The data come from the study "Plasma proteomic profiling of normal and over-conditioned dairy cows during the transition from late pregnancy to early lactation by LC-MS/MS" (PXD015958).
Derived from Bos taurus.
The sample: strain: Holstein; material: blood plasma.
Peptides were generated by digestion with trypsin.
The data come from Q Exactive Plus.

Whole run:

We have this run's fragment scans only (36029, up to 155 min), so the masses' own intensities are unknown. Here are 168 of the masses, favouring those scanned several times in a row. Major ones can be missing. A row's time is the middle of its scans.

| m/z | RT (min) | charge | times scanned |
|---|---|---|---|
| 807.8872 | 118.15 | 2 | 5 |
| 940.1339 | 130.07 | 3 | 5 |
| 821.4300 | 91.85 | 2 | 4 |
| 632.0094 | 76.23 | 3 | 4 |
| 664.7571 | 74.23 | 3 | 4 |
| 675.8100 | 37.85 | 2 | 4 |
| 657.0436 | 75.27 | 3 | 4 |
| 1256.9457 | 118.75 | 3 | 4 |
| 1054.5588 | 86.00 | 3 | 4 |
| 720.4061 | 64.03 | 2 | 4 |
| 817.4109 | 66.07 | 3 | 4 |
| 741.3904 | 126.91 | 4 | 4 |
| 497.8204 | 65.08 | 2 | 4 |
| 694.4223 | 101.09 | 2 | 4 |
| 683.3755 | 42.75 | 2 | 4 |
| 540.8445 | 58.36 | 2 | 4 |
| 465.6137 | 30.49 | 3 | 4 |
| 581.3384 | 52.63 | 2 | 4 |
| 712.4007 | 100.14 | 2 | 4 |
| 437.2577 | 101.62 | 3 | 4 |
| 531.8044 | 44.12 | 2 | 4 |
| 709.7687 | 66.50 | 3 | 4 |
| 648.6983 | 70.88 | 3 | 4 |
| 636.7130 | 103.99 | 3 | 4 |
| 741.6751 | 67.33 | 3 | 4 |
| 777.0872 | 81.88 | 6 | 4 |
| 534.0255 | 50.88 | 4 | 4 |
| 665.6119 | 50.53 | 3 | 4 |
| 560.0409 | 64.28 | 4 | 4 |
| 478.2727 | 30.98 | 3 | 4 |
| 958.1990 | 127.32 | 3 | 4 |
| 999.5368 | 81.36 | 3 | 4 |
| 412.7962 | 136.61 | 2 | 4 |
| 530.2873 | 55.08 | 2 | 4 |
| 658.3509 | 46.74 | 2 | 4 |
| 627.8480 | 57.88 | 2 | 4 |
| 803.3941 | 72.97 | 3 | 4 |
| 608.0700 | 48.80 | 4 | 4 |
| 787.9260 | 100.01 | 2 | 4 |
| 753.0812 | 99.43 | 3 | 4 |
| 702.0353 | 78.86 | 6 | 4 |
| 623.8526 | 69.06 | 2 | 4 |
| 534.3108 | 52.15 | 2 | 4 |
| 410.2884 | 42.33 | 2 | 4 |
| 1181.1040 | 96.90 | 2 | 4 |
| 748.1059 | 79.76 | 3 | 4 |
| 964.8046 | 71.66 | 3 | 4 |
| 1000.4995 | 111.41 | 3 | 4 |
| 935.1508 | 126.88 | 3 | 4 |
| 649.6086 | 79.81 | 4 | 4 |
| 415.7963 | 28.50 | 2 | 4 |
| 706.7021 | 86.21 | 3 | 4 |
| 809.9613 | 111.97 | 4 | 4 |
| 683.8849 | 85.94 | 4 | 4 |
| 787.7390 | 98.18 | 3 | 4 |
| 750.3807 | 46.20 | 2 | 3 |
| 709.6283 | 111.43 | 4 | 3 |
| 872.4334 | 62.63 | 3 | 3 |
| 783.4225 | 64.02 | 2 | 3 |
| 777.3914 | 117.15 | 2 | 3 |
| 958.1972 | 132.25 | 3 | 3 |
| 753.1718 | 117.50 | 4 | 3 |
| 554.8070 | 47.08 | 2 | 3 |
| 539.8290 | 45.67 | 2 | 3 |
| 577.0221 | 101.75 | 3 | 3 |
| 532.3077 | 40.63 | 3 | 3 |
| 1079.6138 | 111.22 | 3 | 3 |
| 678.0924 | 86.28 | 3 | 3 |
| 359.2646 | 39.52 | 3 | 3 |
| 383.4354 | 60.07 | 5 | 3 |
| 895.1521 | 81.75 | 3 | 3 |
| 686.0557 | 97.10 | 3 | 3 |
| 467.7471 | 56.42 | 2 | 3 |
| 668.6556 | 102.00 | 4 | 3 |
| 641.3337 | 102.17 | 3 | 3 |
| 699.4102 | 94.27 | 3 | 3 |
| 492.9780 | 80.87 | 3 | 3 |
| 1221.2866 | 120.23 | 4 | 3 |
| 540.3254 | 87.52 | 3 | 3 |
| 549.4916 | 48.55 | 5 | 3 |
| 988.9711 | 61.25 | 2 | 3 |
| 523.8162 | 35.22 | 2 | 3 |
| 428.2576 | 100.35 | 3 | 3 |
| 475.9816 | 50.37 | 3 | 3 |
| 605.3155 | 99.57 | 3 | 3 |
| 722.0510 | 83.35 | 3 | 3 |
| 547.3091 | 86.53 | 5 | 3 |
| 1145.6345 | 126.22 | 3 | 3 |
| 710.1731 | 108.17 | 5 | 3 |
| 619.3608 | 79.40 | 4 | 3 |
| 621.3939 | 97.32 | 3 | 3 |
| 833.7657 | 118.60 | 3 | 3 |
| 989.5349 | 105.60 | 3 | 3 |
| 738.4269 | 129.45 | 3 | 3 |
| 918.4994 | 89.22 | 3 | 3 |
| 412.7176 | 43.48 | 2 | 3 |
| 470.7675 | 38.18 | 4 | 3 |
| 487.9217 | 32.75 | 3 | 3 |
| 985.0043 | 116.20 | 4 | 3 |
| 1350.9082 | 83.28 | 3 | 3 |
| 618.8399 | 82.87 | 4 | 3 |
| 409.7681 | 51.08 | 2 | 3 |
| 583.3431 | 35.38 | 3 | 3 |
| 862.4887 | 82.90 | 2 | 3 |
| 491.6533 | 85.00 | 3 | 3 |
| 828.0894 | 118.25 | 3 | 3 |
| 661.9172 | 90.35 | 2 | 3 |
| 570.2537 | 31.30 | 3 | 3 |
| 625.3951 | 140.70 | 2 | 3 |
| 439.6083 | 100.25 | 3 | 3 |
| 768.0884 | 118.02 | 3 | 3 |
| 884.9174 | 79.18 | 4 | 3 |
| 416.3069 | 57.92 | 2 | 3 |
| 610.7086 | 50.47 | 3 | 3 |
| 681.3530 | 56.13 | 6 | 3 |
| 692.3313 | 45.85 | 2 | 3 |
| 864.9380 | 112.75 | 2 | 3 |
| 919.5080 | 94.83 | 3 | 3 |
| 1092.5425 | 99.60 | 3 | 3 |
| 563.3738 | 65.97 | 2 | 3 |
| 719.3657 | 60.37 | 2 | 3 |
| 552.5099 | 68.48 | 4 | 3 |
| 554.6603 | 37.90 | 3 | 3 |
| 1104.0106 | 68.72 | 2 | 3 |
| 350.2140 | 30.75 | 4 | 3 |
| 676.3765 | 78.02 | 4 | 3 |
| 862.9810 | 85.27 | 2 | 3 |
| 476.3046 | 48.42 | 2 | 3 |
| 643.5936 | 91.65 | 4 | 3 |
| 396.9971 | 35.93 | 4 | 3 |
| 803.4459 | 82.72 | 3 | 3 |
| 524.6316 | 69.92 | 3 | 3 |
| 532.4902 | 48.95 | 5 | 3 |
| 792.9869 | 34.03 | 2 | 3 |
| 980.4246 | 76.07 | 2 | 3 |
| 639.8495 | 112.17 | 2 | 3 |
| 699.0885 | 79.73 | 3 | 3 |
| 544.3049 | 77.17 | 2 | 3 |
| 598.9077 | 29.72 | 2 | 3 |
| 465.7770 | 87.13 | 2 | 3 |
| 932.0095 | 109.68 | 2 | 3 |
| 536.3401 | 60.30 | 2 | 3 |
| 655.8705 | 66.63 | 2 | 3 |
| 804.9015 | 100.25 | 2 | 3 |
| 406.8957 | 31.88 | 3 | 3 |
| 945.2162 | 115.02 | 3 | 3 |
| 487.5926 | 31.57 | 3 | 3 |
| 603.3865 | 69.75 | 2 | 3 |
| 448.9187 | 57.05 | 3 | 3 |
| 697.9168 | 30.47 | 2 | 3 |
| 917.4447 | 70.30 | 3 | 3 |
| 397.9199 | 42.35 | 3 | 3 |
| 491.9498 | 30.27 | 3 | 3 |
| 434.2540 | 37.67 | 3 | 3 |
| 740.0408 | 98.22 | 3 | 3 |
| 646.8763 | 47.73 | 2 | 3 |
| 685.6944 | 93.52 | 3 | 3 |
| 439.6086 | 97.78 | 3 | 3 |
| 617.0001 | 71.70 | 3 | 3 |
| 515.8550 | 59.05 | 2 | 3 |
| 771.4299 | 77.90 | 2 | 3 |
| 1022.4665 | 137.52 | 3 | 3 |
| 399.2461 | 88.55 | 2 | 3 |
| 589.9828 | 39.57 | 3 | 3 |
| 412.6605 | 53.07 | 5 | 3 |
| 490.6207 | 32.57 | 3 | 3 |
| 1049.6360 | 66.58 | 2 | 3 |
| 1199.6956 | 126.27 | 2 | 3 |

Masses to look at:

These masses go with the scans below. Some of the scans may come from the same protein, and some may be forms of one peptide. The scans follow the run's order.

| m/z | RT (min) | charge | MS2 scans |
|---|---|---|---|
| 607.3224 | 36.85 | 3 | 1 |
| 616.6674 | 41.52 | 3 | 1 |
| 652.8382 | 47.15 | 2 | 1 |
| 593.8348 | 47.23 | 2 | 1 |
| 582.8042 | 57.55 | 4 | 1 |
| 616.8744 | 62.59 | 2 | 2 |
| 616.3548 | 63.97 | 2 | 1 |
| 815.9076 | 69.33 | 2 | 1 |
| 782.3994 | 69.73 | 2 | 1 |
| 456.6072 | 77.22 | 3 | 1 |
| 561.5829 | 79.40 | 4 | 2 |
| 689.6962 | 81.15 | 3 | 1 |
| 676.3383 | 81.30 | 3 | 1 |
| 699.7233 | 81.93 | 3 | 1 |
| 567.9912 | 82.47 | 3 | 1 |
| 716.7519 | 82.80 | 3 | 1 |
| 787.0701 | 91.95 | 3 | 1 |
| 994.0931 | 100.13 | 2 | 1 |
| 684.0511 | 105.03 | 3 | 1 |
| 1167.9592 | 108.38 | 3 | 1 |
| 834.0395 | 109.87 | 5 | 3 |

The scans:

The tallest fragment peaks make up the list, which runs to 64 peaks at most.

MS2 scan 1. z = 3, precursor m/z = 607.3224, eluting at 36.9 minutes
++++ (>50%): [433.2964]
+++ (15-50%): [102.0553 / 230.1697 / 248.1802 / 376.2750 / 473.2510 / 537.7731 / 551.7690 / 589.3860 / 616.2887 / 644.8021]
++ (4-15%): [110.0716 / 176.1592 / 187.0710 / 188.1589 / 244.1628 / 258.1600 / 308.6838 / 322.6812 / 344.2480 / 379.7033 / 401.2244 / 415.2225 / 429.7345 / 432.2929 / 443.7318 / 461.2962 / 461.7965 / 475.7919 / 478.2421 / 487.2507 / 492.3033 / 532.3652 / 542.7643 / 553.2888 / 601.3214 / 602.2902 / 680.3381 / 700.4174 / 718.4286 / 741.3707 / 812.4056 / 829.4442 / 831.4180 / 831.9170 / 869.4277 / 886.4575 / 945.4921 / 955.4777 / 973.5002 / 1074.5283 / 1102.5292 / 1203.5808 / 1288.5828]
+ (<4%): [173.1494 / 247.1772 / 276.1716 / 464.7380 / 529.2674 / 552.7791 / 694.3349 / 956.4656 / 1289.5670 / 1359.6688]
Candidate: [+229.1629]-REEGGAGSEEGVGK[+229.1629] (confidence 99%)
Peaks accounted for: {"y1": 376.2750, "y2": 433.2964, "y3": 532.3652, "y4": 589.3860, "y5": 718.4286, "b2 2+": 258.1600, "b3 2+": 322.6812, "b5 2+": 379.7033, "b6 2+": 415.2225, "b7": 886.4575, "b7 2+": 443.7318, "b8 2+": 487.2507, "b9": 1102.5292, "b9 2+": 551.7690, "b10 2+": 616.2887, "b11": 1288.5828, "b11 2+": 644.8021, "b12 2+": 694.3349, "y5-H2O": 700.4174, "b5-NH3": 741.3707, "b6-NH3": 812.4056, "b7-NH3": 869.4277, "b8-H2O": 955.4777, "b8-NH3": 956.4656, "b8-H2O 2+": 478.2421, "b9-H2O 2+": 542.7643, "parent-H2O 3+": 601.3214, "int EG": 187.0710, "E immonium": 102.0553, "tag ion": 230.1697}

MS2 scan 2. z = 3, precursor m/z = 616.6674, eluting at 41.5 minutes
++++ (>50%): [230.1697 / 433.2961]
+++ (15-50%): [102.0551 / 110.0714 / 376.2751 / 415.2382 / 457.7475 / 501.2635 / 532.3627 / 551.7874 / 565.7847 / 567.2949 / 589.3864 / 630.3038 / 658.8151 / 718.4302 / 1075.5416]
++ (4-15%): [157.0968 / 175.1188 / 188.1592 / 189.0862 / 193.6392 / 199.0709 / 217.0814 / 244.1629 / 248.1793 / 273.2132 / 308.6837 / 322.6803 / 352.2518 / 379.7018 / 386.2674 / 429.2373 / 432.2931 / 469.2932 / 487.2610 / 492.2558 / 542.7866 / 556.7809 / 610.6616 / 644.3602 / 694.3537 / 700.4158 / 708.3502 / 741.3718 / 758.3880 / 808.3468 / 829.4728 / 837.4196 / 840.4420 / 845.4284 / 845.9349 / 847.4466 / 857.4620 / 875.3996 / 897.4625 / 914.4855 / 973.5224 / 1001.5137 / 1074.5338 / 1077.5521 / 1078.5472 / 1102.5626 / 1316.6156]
Candidate: [+229.1629]-REEGGVGSEEGVGK[+229.1629] (confidence 99%)
Peaks accounted for: {"y1": 376.2751, "y2": 433.2961, "y3": 532.3627, "y4": 589.3864, "y5": 718.4302, "b1": 386.2674, "b1 2+": 193.6392, "b3": 644.3602, "b3 2+": 322.6803, "b5": 758.3880, "b5 2+": 379.7018, "b6": 857.4620, "b6 2+": 429.2373, "b7": 914.4855, "b7 2+": 457.7475, "b8": 1001.5137, "b8 2+": 501.2635, "b9 2+": 565.7847, "b10 2+": 630.3038, "b11": 1316.6156, "b11 2+": 658.8151, "b12 2+": 708.3502, "y5-H2O": 700.4158, "y6-H2O 2+": 415.2382, "y8-H2O": 973.5224, "y8-H2O 2+": 487.2610, "b5-NH3": 741.3718, "b6-NH3": 840.4420, "b7-NH3": 897.4625, "b8-H2O 2+": 492.2558, "b9-H2O 2+": 556.7809, "a6": 829.4728, "parent-H2O 3+": 610.6616, "int GV": 157.0968, "int SE-CO": 189.0862, "int SE-H2O": 199.0709, "int SE": 217.0814, "E immonium": 102.0551, "tag ion": 230.1697}

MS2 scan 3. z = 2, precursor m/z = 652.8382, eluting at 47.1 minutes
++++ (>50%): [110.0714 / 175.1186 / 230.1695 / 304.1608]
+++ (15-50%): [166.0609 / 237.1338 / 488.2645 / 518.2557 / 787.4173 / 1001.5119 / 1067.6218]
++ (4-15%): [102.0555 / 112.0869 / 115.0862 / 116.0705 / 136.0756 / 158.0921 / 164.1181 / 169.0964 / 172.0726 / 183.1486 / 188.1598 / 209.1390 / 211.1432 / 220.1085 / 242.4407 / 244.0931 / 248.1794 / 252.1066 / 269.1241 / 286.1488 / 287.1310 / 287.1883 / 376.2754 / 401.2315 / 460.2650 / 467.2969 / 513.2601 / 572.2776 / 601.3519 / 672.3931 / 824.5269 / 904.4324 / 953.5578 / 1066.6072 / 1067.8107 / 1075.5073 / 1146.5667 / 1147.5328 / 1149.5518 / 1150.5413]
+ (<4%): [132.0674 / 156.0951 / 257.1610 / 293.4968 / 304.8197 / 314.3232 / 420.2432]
Candidate: [+229.1629]-GNSIADVDER (confidence 99%)
Peaks accounted for: {"y1": 175.1186, "y2": 304.1608, "y4": 518.2557, "y8": 904.4324, "b1": 287.1883, "b2": 401.2315, "b3": 488.2645, "b4": 601.3519, "b5": 672.3931, "b6": 787.4173, "b8": 1001.5119, "y1-NH3": 158.0921, "y2-H2O": 286.1488, "y2-NH3": 287.1310, "a3": 460.2650, "E immonium": 102.0555, "R-NH3 immonium": 112.0869, "tag ion": 230.1695}

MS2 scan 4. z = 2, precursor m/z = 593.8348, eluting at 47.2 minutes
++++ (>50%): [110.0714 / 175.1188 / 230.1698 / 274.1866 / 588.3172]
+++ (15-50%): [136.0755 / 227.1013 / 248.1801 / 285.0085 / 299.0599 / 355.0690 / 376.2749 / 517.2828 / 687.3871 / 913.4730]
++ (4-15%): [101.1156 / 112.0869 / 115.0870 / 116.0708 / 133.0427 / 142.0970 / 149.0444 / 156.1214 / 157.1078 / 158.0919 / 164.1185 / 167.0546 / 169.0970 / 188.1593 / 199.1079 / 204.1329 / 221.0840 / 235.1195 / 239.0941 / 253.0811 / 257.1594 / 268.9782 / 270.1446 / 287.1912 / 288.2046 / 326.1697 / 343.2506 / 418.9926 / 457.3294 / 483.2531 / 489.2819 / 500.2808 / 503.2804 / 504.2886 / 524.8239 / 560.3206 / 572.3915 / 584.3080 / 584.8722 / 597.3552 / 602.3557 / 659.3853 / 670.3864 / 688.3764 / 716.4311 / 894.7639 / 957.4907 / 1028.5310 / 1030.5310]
Candidate: [+229.1629]-GTEAVPEVR (confidence 99%)
Peaks accounted for: {"y1": 175.1188, "y2": 274.1866, "y4": 500.2808, "y6": 670.3864, "b1": 287.1912, "b3": 517.2828, "b4": 588.3172, "b5": 687.3871, "b7": 913.4730, "y1-H2O": 157.1078, "y1-NH3": 158.0919, "y2-NH3": 257.1594, "y4-NH3": 483.2531, "a3": 489.2819, "a4": 560.3206, "int VPE": 326.1697, "R-NH3 immonium": 112.0869, "tag ion": 230.1698}

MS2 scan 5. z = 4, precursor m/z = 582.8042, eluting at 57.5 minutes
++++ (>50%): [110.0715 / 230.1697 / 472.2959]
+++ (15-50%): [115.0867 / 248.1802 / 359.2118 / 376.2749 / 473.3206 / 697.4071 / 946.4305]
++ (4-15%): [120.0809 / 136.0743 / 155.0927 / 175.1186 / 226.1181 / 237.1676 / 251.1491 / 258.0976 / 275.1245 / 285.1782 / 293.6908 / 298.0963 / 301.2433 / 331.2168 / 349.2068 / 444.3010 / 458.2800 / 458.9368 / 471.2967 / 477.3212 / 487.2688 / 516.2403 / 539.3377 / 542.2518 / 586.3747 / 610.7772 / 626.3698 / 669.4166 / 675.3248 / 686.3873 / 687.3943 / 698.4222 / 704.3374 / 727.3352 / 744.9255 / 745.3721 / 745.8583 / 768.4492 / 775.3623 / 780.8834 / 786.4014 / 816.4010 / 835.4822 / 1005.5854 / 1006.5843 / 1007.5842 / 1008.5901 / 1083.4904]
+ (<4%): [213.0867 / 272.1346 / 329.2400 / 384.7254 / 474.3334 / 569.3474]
Candidate: [+229.1629]-ELPQAAGVLHHC[+57.0215]C[+57.0215]SYK[+229.1629] (confidence 99%)
Peaks accounted for: {"y1": 376.2749, "y2": 539.3377, "y3": 626.3698, "y4": 786.4014, "y5": 946.4305, "y6": 1083.4904, "y6 2+": 542.2518, "y7 2+": 610.7772, "y11 2+": 780.8834, "y12 2+": 816.4010, "b1": 359.2118, "b2": 472.2959, "b3": 569.3474, "b4": 697.4071, "b5": 768.4492, "a1": 331.2168, "a2": 444.3010, "a4": 669.4166, "int PQ": 226.1181, "int LH": 251.1491, "int HH": 275.1245, "int HC[+57.0215]": 298.0963, "H immonium": 110.0715, "Y immonium": 136.0743, "tag ion": 230.1697}

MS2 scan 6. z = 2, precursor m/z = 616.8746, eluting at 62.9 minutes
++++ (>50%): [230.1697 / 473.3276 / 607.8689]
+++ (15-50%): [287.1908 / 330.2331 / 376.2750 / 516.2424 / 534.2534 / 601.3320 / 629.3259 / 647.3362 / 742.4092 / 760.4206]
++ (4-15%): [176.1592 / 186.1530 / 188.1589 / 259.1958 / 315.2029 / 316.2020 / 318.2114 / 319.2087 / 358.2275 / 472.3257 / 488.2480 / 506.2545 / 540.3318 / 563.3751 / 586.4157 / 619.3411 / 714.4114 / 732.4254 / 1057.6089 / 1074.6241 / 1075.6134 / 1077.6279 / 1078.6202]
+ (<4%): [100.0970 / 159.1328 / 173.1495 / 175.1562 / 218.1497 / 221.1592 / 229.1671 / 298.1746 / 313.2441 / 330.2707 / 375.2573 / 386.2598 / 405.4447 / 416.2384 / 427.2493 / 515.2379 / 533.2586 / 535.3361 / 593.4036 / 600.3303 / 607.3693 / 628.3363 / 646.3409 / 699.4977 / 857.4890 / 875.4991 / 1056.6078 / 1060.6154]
Candidate: [+229.1629]-GC[+57.0215]LSLPK[+229.1629] (confidence 30%) or [+229.1629]-GC[+57.0215]SLLPK[+229.1629] (confidence 10%)
These differ by one swap of neighbours.
Peaks accounted for, assuming the first: {"y1": 376.2750, "y2": 473.3276, "y3": 586.4157, "b1": 287.1908, "b4": 647.3362, "b5": 760.4206, "b4-H2O": 629.3259, "b5-H2O": 742.4092, "a1": 259.1958, "a4": 619.3411, "a5": 732.4254, "parent-H2O 2+": 607.8689, "int SLP": 298.1746, "tag ion": 230.1697}

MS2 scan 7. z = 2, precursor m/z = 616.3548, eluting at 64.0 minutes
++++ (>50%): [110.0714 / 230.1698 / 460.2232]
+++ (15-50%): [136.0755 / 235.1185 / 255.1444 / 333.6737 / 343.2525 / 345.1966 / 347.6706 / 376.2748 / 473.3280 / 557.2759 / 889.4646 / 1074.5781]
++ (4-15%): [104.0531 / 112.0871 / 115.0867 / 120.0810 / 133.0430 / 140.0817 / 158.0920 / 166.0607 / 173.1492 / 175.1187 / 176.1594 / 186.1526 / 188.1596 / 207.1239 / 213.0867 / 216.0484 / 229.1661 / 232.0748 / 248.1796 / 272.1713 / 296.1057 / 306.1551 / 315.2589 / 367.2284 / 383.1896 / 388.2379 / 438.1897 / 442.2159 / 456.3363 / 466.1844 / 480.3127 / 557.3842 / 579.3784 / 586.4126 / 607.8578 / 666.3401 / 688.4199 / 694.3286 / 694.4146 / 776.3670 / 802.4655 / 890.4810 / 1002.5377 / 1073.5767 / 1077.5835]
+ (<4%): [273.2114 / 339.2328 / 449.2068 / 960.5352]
Candidate: [+229.1629]-LLTMNSAPR (confidence 99%)
Peaks accounted for: {"y1": 175.1187, "y2": 272.1713, "y7": 776.3670, "b1": 343.2525, "b2": 456.3363, "b3": 557.3842, "b4": 688.4199, "b5": 802.4655, "b7": 960.5352, "y1-NH3": 158.0920, "y2-NH3": 255.1444, "a1": 315.2589, "M immonium": 104.0531, "R-NH3 immonium": 112.0871, "tag ion": 230.1698}

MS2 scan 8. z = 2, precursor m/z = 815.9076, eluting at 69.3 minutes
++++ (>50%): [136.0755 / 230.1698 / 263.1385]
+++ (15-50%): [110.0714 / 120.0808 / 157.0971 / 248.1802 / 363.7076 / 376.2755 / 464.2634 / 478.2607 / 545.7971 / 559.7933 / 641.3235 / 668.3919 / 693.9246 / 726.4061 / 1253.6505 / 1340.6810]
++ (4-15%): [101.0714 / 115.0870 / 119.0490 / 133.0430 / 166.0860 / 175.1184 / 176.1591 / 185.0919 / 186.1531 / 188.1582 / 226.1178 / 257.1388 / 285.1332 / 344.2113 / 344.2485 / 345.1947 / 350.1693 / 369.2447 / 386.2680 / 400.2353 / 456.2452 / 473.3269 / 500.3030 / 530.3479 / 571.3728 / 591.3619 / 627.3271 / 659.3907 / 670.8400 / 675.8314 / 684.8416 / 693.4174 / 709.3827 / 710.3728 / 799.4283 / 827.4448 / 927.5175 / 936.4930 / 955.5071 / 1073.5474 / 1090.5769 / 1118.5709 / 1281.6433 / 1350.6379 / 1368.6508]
Candidate: [+229.1629]-RPQDTQYYSPF (confidence 99%)
Peaks accounted for: {"y1": 166.0860, "y2": 263.1385, "y3": 350.1693, "b1": 386.2680, "b4": 726.4061, "b5": 827.4448, "b6": 955.5071, "b6 2+": 478.2607, "b7": 1118.5709, "b7 2+": 559.7933, "b8": 1281.6433, "b8 2+": 641.3235, "b9": 1368.6508, "b9 2+": 684.8416, "b4-NH3": 709.3827, "b9-H2O": 1350.6379, "b9-H2O 2+": 675.8314, "a6": 927.5175, "a7": 1090.5769, "a8": 1253.6505, "a9": 1340.6810, "int SP-CO": 157.0971, "int SP": 185.0919, "int PQ": 226.1178, "Q immonium": 101.0714, "F immonium": 120.0808, "Y immonium": 136.0755, "tag ion": 230.1698}

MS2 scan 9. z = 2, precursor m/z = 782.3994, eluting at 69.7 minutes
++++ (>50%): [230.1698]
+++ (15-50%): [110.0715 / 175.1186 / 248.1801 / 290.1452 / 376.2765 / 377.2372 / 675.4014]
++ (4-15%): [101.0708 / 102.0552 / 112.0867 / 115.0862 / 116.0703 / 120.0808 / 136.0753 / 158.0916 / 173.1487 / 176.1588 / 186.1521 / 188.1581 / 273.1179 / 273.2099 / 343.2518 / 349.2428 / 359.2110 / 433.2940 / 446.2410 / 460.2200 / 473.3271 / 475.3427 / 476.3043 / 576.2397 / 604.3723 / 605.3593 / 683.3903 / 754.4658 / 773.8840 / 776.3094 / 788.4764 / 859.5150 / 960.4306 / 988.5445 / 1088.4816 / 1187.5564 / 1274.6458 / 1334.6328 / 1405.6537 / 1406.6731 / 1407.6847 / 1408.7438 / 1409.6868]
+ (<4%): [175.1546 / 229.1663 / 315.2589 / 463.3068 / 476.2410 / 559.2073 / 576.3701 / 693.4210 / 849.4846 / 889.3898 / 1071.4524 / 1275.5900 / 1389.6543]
Candidate: [+229.1629]-FVQALAEGNDDR (confidence 99%)
Peaks accounted for: {"y1": 175.1186, "y2": 290.1452, "y5": 576.2397, "y7": 776.3094, "y8": 889.3898, "y9": 960.4306, "y10": 1088.4816, "y11": 1187.5564, "b1": 377.2372, "b2": 476.3043, "b3": 604.3723, "b4": 675.4014, "b5": 788.4764, "b6": 859.5150, "b7": 988.5445, "b10": 1274.6458, "b11": 1389.6543, "y1-NH3": 158.0916, "y2-NH3": 273.1179, "y5-NH3": 559.2073, "y10-NH3": 1071.4524, "a1": 349.2428, "a3": 576.3701, "parent-NH3 2+": 773.8840, "Q immonium": 101.0708, "E immonium": 102.0552, "R-NH3 immonium": 112.0867, "F immonium": 120.0808, "tag ion": 230.1698}

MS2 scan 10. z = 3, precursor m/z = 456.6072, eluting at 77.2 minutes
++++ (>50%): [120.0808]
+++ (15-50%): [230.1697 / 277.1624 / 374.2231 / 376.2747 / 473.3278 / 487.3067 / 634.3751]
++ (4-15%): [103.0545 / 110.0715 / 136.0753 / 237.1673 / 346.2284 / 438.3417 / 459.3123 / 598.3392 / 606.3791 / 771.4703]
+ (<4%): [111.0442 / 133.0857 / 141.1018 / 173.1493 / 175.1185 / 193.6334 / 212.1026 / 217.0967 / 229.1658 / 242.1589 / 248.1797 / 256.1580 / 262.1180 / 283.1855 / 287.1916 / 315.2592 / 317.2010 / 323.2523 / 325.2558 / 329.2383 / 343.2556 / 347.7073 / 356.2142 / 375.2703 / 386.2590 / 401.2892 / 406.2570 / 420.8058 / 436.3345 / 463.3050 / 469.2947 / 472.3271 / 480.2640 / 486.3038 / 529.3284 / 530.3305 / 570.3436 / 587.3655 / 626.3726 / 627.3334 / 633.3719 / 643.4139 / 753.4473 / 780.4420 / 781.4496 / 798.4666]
Candidate: [+229.1629]-GSLFFNPK[+229.1629] (confidence 99%)
Peaks accounted for: {"y1": 376.2747, "y2": 473.3278, "y2 2+": 237.1673, "y3": 587.3655, "b1": 287.1916, "b2": 374.2231, "b3": 487.3067, "b4": 634.3751, "b5": 781.4496, "y3-NH3": 570.3436, "b2-H2O": 356.2142, "b3-H2O": 469.2947, "a2": 346.2284, "a3": 459.3123, "a4": 606.3791, "a5": 753.4473, "int NP": 212.1026, "int FN": 262.1180, "F immonium": 120.0808, "tag ion": 230.1697}

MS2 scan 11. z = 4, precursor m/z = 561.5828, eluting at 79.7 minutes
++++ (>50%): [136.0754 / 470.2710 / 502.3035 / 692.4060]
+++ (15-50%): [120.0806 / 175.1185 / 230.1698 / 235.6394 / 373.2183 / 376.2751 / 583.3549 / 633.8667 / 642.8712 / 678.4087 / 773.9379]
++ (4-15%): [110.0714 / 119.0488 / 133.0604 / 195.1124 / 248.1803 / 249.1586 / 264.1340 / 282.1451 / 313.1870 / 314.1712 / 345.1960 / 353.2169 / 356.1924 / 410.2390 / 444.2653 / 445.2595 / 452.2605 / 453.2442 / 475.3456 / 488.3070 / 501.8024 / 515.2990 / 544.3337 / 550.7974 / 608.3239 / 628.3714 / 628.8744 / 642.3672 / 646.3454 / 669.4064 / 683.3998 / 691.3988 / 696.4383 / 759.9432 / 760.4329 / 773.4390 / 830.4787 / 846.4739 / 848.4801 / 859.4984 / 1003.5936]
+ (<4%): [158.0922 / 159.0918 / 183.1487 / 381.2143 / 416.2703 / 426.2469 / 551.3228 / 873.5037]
Candidate: not identified

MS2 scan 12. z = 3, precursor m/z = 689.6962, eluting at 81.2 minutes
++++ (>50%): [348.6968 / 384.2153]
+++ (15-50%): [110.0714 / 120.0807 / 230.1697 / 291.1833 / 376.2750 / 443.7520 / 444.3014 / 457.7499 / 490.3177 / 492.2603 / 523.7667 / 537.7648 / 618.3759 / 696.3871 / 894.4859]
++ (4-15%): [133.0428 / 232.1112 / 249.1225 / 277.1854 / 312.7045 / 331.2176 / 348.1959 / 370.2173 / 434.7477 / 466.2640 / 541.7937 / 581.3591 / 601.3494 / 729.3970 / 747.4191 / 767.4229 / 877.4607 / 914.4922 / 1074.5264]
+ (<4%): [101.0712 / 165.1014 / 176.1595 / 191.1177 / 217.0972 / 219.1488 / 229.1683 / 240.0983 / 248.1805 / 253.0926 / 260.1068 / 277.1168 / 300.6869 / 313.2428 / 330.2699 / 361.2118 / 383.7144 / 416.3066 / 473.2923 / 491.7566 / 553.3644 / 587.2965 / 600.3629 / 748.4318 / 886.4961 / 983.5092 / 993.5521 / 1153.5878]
Candidate: [+229.1629]-TLHDAFC[+57.0215]VFEQNK[+229.1629] (confidence 99%)
Peaks accounted for: {"y1": 376.2750, "y2": 490.3177, "y3": 618.3759, "y4": 747.4191, "y5": 894.4859, "y6": 993.5521, "y7": 1153.5878, "b1": 331.2176, "b2": 444.3014, "b3": 581.3591, "b3 2+": 291.1833, "b4": 696.3871, "b4 2+": 348.6968, "b5": 767.4229, "b5 2+": 384.2153, "b6": 914.4922, "b6 2+": 457.7499, "b7": 1074.5264, "b7 2+": 537.7648, "b8 2+": 587.2965, "y2-NH3": 473.2923, "y3-H2O": 600.3629, "y3-NH3": 601.3494, "y5-NH3": 877.4607, "a2": 416.3066, "a3": 553.3644, "a6": 886.4961, "int C[+57.0215]V-CO": 232.1112, "int FE-CO": 249.1225, "int HD": 253.0926, "int C[+57.0215]V": 260.1068, "int FE": 277.1168, "Q immonium": 101.0712, "H immonium": 110.0714, "F immonium": 120.0807, "C(cam) immonium": 133.0428, "tag ion": 230.1697}

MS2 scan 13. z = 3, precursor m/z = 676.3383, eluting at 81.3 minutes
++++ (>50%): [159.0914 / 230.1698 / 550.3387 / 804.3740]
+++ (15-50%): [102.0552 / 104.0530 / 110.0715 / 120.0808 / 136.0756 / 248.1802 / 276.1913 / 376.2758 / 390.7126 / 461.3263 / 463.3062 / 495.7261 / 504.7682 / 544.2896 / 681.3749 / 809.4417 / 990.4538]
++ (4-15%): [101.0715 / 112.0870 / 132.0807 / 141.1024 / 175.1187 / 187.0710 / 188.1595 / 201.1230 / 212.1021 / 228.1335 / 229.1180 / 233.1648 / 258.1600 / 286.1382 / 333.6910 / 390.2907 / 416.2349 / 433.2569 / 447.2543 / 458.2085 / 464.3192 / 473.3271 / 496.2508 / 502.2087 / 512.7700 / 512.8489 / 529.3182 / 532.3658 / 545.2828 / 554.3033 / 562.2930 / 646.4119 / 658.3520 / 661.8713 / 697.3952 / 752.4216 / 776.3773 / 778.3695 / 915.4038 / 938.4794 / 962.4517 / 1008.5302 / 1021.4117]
Candidate: [+229.1629]-EGQMEWVEGAMSSK[+229.1629] (confidence 99%)
Peaks accounted for: {"y1": 376.2758, "y2": 463.3062, "y3": 550.3387, "y4": 681.3749, "y5": 752.4216, "y6": 809.4417, "y7": 938.4794, "b2": 416.2349, "b3": 544.2896, "b5": 804.3740, "b6": 990.4538, "a5": 776.3773, "a6": 962.4517, "int VEG": 286.1382, "Q immonium": 101.0715, "E immonium": 102.0552, "M immonium": 104.0530, "W immonium": 159.0914, "tag ion": 230.1698}

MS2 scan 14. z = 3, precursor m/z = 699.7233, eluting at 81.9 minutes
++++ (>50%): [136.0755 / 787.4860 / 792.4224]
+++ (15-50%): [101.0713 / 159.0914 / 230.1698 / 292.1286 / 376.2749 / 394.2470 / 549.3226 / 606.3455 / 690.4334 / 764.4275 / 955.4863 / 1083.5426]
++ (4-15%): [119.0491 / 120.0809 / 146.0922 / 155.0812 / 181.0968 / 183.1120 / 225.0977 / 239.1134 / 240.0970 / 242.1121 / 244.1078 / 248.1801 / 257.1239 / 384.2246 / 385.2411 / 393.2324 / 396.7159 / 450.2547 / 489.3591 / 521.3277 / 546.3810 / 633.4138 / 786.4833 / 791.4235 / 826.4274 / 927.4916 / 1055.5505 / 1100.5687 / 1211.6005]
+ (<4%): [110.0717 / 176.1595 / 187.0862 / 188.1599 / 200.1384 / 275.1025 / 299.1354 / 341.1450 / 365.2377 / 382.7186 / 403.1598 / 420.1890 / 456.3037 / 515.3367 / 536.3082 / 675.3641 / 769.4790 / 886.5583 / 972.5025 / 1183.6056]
Candidate: unknown

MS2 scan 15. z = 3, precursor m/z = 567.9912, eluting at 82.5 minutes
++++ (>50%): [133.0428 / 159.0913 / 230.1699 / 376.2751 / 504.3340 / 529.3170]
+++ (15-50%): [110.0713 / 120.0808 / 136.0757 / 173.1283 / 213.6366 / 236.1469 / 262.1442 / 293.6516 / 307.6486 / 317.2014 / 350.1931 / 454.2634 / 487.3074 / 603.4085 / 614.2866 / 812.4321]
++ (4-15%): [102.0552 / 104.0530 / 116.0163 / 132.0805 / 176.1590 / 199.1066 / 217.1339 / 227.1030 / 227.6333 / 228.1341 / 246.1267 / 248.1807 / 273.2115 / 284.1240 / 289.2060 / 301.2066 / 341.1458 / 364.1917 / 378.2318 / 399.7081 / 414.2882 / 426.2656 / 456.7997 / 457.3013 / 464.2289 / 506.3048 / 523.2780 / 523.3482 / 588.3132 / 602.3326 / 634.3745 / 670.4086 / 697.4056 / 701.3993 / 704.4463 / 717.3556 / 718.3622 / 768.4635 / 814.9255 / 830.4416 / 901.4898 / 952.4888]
Candidate: [+229.1629]-ALDPADWTVQK[+229.1629] (confidence 99%)
Peaks accounted for: {"y1": 376.2751, "y2": 504.3340, "y4": 704.4463, "b1": 301.2066, "b2": 414.2882, "b3": 529.3170, "b5": 697.4056, "b6": 812.4321, "y2-NH3": 487.3074, "a1": 273.2115, "int DPA": 284.1240, "W immonium": 159.0913, "tag ion": 230.1699}
Probably mixed in: [+229.1629]-TQEELTPFFK[+229.1629] (3+), giving b3 588.3132, y3 670.4086, b4 717.3556, b5 830.4416

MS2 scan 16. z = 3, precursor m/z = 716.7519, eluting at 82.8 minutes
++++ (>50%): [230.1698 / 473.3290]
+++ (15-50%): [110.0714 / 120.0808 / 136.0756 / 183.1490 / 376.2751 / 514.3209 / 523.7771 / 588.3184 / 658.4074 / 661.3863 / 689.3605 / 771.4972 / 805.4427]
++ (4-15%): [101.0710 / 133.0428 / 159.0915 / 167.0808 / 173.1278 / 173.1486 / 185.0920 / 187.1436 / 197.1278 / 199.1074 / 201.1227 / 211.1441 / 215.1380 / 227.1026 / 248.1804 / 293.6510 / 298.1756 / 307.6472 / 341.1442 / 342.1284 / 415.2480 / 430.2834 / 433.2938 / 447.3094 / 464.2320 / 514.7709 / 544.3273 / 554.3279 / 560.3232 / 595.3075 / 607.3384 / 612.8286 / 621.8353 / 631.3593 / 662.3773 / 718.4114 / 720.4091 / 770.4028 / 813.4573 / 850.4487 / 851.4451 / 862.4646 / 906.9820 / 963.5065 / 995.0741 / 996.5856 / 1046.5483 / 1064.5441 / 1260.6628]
Candidate: [+229.1629]-MK[+229.1629]PVWRSSC[+71.0371]PAK[+229.1629] (confidence 40%)
Peaks accounted for: {"y1": 376.2751, "y2": 447.3094, "y4": 718.4114, "y5": 805.4427, "y2-NH3": 430.2834, "W immonium": 159.0915, "tag ion": 230.1698}

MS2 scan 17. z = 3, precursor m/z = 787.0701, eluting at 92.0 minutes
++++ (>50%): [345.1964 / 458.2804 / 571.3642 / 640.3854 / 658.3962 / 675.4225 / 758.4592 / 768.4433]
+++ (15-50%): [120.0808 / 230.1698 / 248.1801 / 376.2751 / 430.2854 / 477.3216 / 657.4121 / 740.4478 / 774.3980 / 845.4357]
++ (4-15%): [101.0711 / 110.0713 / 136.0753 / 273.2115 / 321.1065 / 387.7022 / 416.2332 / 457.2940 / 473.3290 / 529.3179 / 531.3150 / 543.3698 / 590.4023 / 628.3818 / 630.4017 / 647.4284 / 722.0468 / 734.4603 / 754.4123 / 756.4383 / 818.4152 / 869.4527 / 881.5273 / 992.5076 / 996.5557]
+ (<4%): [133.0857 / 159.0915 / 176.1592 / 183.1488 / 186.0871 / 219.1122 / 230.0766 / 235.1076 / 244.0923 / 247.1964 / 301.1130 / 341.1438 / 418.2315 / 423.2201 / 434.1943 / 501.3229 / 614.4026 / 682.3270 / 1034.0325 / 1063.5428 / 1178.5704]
Candidate: [+229.1629]-MGIQDAFADNADFSGLTK[+229.1629] (confidence 99%)
Peaks accounted for: {"y1": 376.2751, "y2": 477.3216, "y3": 590.4023, "y4": 647.4284, "y5": 734.4603, "y6": 881.5273, "y7": 996.5557, "b2": 418.2315, "b3": 531.3150, "b5": 774.3980, "b6": 845.4357, "b7": 992.5076, "b8": 1063.5428, "b9": 1178.5704, "y4-NH3": 630.4017, "Q immonium": 101.0711, "F immonium": 120.0808, "tag ion": 230.1698}

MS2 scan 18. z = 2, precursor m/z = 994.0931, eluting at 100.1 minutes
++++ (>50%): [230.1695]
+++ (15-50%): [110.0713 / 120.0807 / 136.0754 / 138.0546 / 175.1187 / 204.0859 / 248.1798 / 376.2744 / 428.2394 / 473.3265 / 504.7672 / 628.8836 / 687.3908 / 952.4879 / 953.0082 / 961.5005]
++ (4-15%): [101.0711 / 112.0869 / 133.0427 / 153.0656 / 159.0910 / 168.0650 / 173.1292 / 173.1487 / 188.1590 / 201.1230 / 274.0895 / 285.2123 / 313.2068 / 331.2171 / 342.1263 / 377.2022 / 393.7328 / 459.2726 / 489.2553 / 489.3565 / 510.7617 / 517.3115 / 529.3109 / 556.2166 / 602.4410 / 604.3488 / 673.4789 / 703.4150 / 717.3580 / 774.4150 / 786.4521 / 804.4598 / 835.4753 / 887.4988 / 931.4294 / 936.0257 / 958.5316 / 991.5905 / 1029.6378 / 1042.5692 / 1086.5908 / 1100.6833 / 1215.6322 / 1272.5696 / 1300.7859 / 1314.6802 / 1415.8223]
Candidate: [+229.1629]-TQLDSLAQEVALLK[+229.1629] (confidence 99%)
Peaks accounted for: {"y1": 376.2744, "y2": 489.3565, "y3": 602.4410, "y4": 673.4789, "y7": 1029.6378, "y8": 1100.6833, "y10": 1300.7859, "y11": 1415.8223, "b1": 331.2171, "b2": 459.2726, "b4": 687.3908, "b5": 774.4150, "b6": 887.4988, "b7": 958.5316, "b8": 1086.5908, "b9": 1215.6322, "Q immonium": 101.0711, "tag ion": 230.1695}

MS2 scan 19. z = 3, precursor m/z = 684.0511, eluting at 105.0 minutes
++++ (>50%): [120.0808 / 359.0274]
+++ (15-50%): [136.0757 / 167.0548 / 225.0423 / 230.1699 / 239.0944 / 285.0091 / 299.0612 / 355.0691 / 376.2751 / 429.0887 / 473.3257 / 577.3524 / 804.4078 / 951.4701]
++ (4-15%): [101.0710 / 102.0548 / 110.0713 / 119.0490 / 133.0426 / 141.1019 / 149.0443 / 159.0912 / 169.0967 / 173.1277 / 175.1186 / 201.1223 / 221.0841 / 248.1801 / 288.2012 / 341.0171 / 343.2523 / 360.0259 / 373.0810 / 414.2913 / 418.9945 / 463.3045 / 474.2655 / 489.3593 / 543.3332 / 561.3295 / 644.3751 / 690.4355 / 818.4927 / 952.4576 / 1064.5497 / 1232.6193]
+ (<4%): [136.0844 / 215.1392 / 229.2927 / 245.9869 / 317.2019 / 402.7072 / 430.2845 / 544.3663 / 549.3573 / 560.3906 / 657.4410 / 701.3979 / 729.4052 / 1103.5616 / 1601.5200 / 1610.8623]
Candidate: [+229.1629]-LAYLQPALFC[+57.0215]GLGELR (confidence 99%)
Peaks accounted for: {"y1": 175.1186, "y2": 288.2012, "y4": 474.2655, "y6": 644.3751, "y7": 804.4078, "y7 2+": 402.7072, "y8": 951.4701, "y9": 1064.5497, "b1": 343.2523, "b2": 414.2913, "b3": 577.3524, "b4": 690.4355, "b5": 818.4927, "a3": 549.3573, "Q immonium": 101.0710, "E immonium": 102.0548, "F immonium": 120.0808, "C(cam) immonium": 133.0426, "Y immonium": 136.0757, "tag ion": 230.1699}

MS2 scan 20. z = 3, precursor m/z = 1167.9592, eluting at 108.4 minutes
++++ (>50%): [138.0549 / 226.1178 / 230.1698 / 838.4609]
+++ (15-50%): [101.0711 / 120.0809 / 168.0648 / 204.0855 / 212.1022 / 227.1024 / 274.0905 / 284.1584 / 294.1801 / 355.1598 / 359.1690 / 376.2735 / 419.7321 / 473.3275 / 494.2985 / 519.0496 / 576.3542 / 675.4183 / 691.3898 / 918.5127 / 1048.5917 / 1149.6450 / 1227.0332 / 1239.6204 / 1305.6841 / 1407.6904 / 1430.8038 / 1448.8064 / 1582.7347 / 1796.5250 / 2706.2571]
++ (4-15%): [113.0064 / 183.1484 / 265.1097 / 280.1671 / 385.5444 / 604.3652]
Candidate: [+229.1629]-LFNSFPITVTVPQEVSSPNFM[+15.9949]ENVAEK[+229.1629] as its M+3 isotope (confidence 40%) or [+229.1629]-LFNSFPITVTVP[+15.9949]QEVSSPNFMENVAEK[+229.1629] as its M+3 isotope (confidence 40%)
Positional isomers that this scan does not fully resolve.
Peaks accounted for, assuming the first: {"y1": 376.2735, "y3": 576.3542, "y4": 675.4183, "y6": 918.5127, "b3": 604.3652, "b4": 691.3898, "b5": 838.4609, "b7": 1048.5917, "b8": 1149.6450, "b11": 1448.8064, "y3-NH3 2+": 280.1671, "b11-H2O": 1430.8038, "int PQE": 355.1598, "int PNF": 359.1690, "Q immonium": 101.0711, "F immonium": 120.0809, "tag ion": 230.1698}

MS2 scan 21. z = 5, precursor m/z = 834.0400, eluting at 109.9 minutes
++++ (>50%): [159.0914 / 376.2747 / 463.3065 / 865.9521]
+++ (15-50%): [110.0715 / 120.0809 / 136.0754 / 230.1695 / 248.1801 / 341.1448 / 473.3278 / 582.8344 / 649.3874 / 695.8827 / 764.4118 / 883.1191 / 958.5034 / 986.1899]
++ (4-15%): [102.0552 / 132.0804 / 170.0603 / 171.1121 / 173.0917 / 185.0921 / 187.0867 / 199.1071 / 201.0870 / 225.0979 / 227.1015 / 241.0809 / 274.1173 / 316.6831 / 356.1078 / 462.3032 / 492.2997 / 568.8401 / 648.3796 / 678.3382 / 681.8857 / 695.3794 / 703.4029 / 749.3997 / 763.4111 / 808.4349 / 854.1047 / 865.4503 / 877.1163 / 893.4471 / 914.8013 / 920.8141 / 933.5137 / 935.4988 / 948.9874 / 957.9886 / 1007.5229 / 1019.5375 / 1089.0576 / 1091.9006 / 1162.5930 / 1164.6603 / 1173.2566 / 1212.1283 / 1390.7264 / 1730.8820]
Candidate: unknown

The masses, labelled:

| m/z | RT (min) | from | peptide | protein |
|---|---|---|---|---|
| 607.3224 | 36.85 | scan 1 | [+229.1629]-REEGGAGSEEGVGK[+229.1629] | a variant or close relative of Primary amine oxidase, liver isozyme (Q29437) |
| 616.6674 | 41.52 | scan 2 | [+229.1629]-REEGGVGSEEGVGK[+229.1629] | Primary amine oxidase, liver isozyme (Q29437) |
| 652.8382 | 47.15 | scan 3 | [+229.1629]-GNSIADVDER | IGFALS |
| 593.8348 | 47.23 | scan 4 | [+229.1629]-GTEAVPEVR | SERPINA7 |
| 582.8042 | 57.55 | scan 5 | [+229.1629]-ELPQAAGVLHHC[+57.0215]C[+57.0215]SYK[+229.1629] | Primary amine oxidase, liver isozyme (Q29437) (or a close relative) |
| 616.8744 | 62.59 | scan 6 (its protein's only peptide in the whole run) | [+229.1629]-GC[+57.0215]LSLPK[+229.1629] (only a guess) | SH3GLB2, if the peptide is right (rests on one peptide) |
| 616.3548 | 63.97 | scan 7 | [+229.1629]-LLTMNSAPR | Primary amine oxidase, liver isozyme (Q29437) |
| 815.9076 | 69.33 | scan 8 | [+229.1629]-RPQDTQYYSPF | CLU |
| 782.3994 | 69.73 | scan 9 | [+229.1629]-FVQALAEGNDDR | IGFALS |
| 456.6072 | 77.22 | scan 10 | [+229.1629]-GSLFFNPK[+229.1629] | CLU |
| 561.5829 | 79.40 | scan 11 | unassigned | - |
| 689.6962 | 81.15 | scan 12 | [+229.1629]-TLHDAFC[+57.0215]VFEQNK[+229.1629] | Primary amine oxidase, liver isozyme (Q29437) (or a close relative) |
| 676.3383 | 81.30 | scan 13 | [+229.1629]-EGQMEWVEGAMSSK[+229.1629] | SERPINA7 |
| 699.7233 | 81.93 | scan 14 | unassigned | - |
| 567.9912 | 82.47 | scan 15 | [+229.1629]-ALDPADWTVQK[+229.1629] | Primary amine oxidase, liver isozyme (Q29437) |
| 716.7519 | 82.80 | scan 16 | [+229.1629]-MK[+229.1629]PVWRSSC[+71.0371]PAK[+229.1629] (only a guess) | RAG1, if the peptide is right |
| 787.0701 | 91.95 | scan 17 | [+229.1629]-MGIQDAFADNADFSGLTK[+229.1629] | SERPINA7 |
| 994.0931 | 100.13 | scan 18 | [+229.1629]-TQLDSLAQEVALLK[+229.1629] | CLEC3B |
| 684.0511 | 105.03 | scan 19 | [+229.1629]-LAYLQPALFC[+57.0215]GLGELR | IGFALS |
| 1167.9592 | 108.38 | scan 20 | [+229.1629]-LFNSFPITVTVPQEVSSPNFM[+15.9949]ENVAEK[+229.1629] as its M+3 isotope (only a guess) | CLU, if the peptide is right |
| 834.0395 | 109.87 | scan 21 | unassigned | - |

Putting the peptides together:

- Scans 1, 2, 5, 7, 12 and 15: 6 peptides of Primary amine oxidase, liver isozyme (Q29437) or of its close relatives.
- Scans 3, 9 and 19: 3 peptides of Insulin-like growth factor-binding protein complex acid labile subunit (IGFALS, A0AAA9TBM6). These scans cover residues 295-310, 508-517 and 650-661 of its 695 residues.
- Scans 4, 13 and 17: 3 peptides of Thyroxine-binding globulin (SERPINA7, Q9TT36). These scans cover residues 272-285, 321-338 and 359-367 of its 411 residues.
- Scans 8 and 10: 2 peptides of Clusterin (CLU, P17697). These scans cover residues 193-203 and 209-216 of its 439 residues. Scan 20 may belong here too.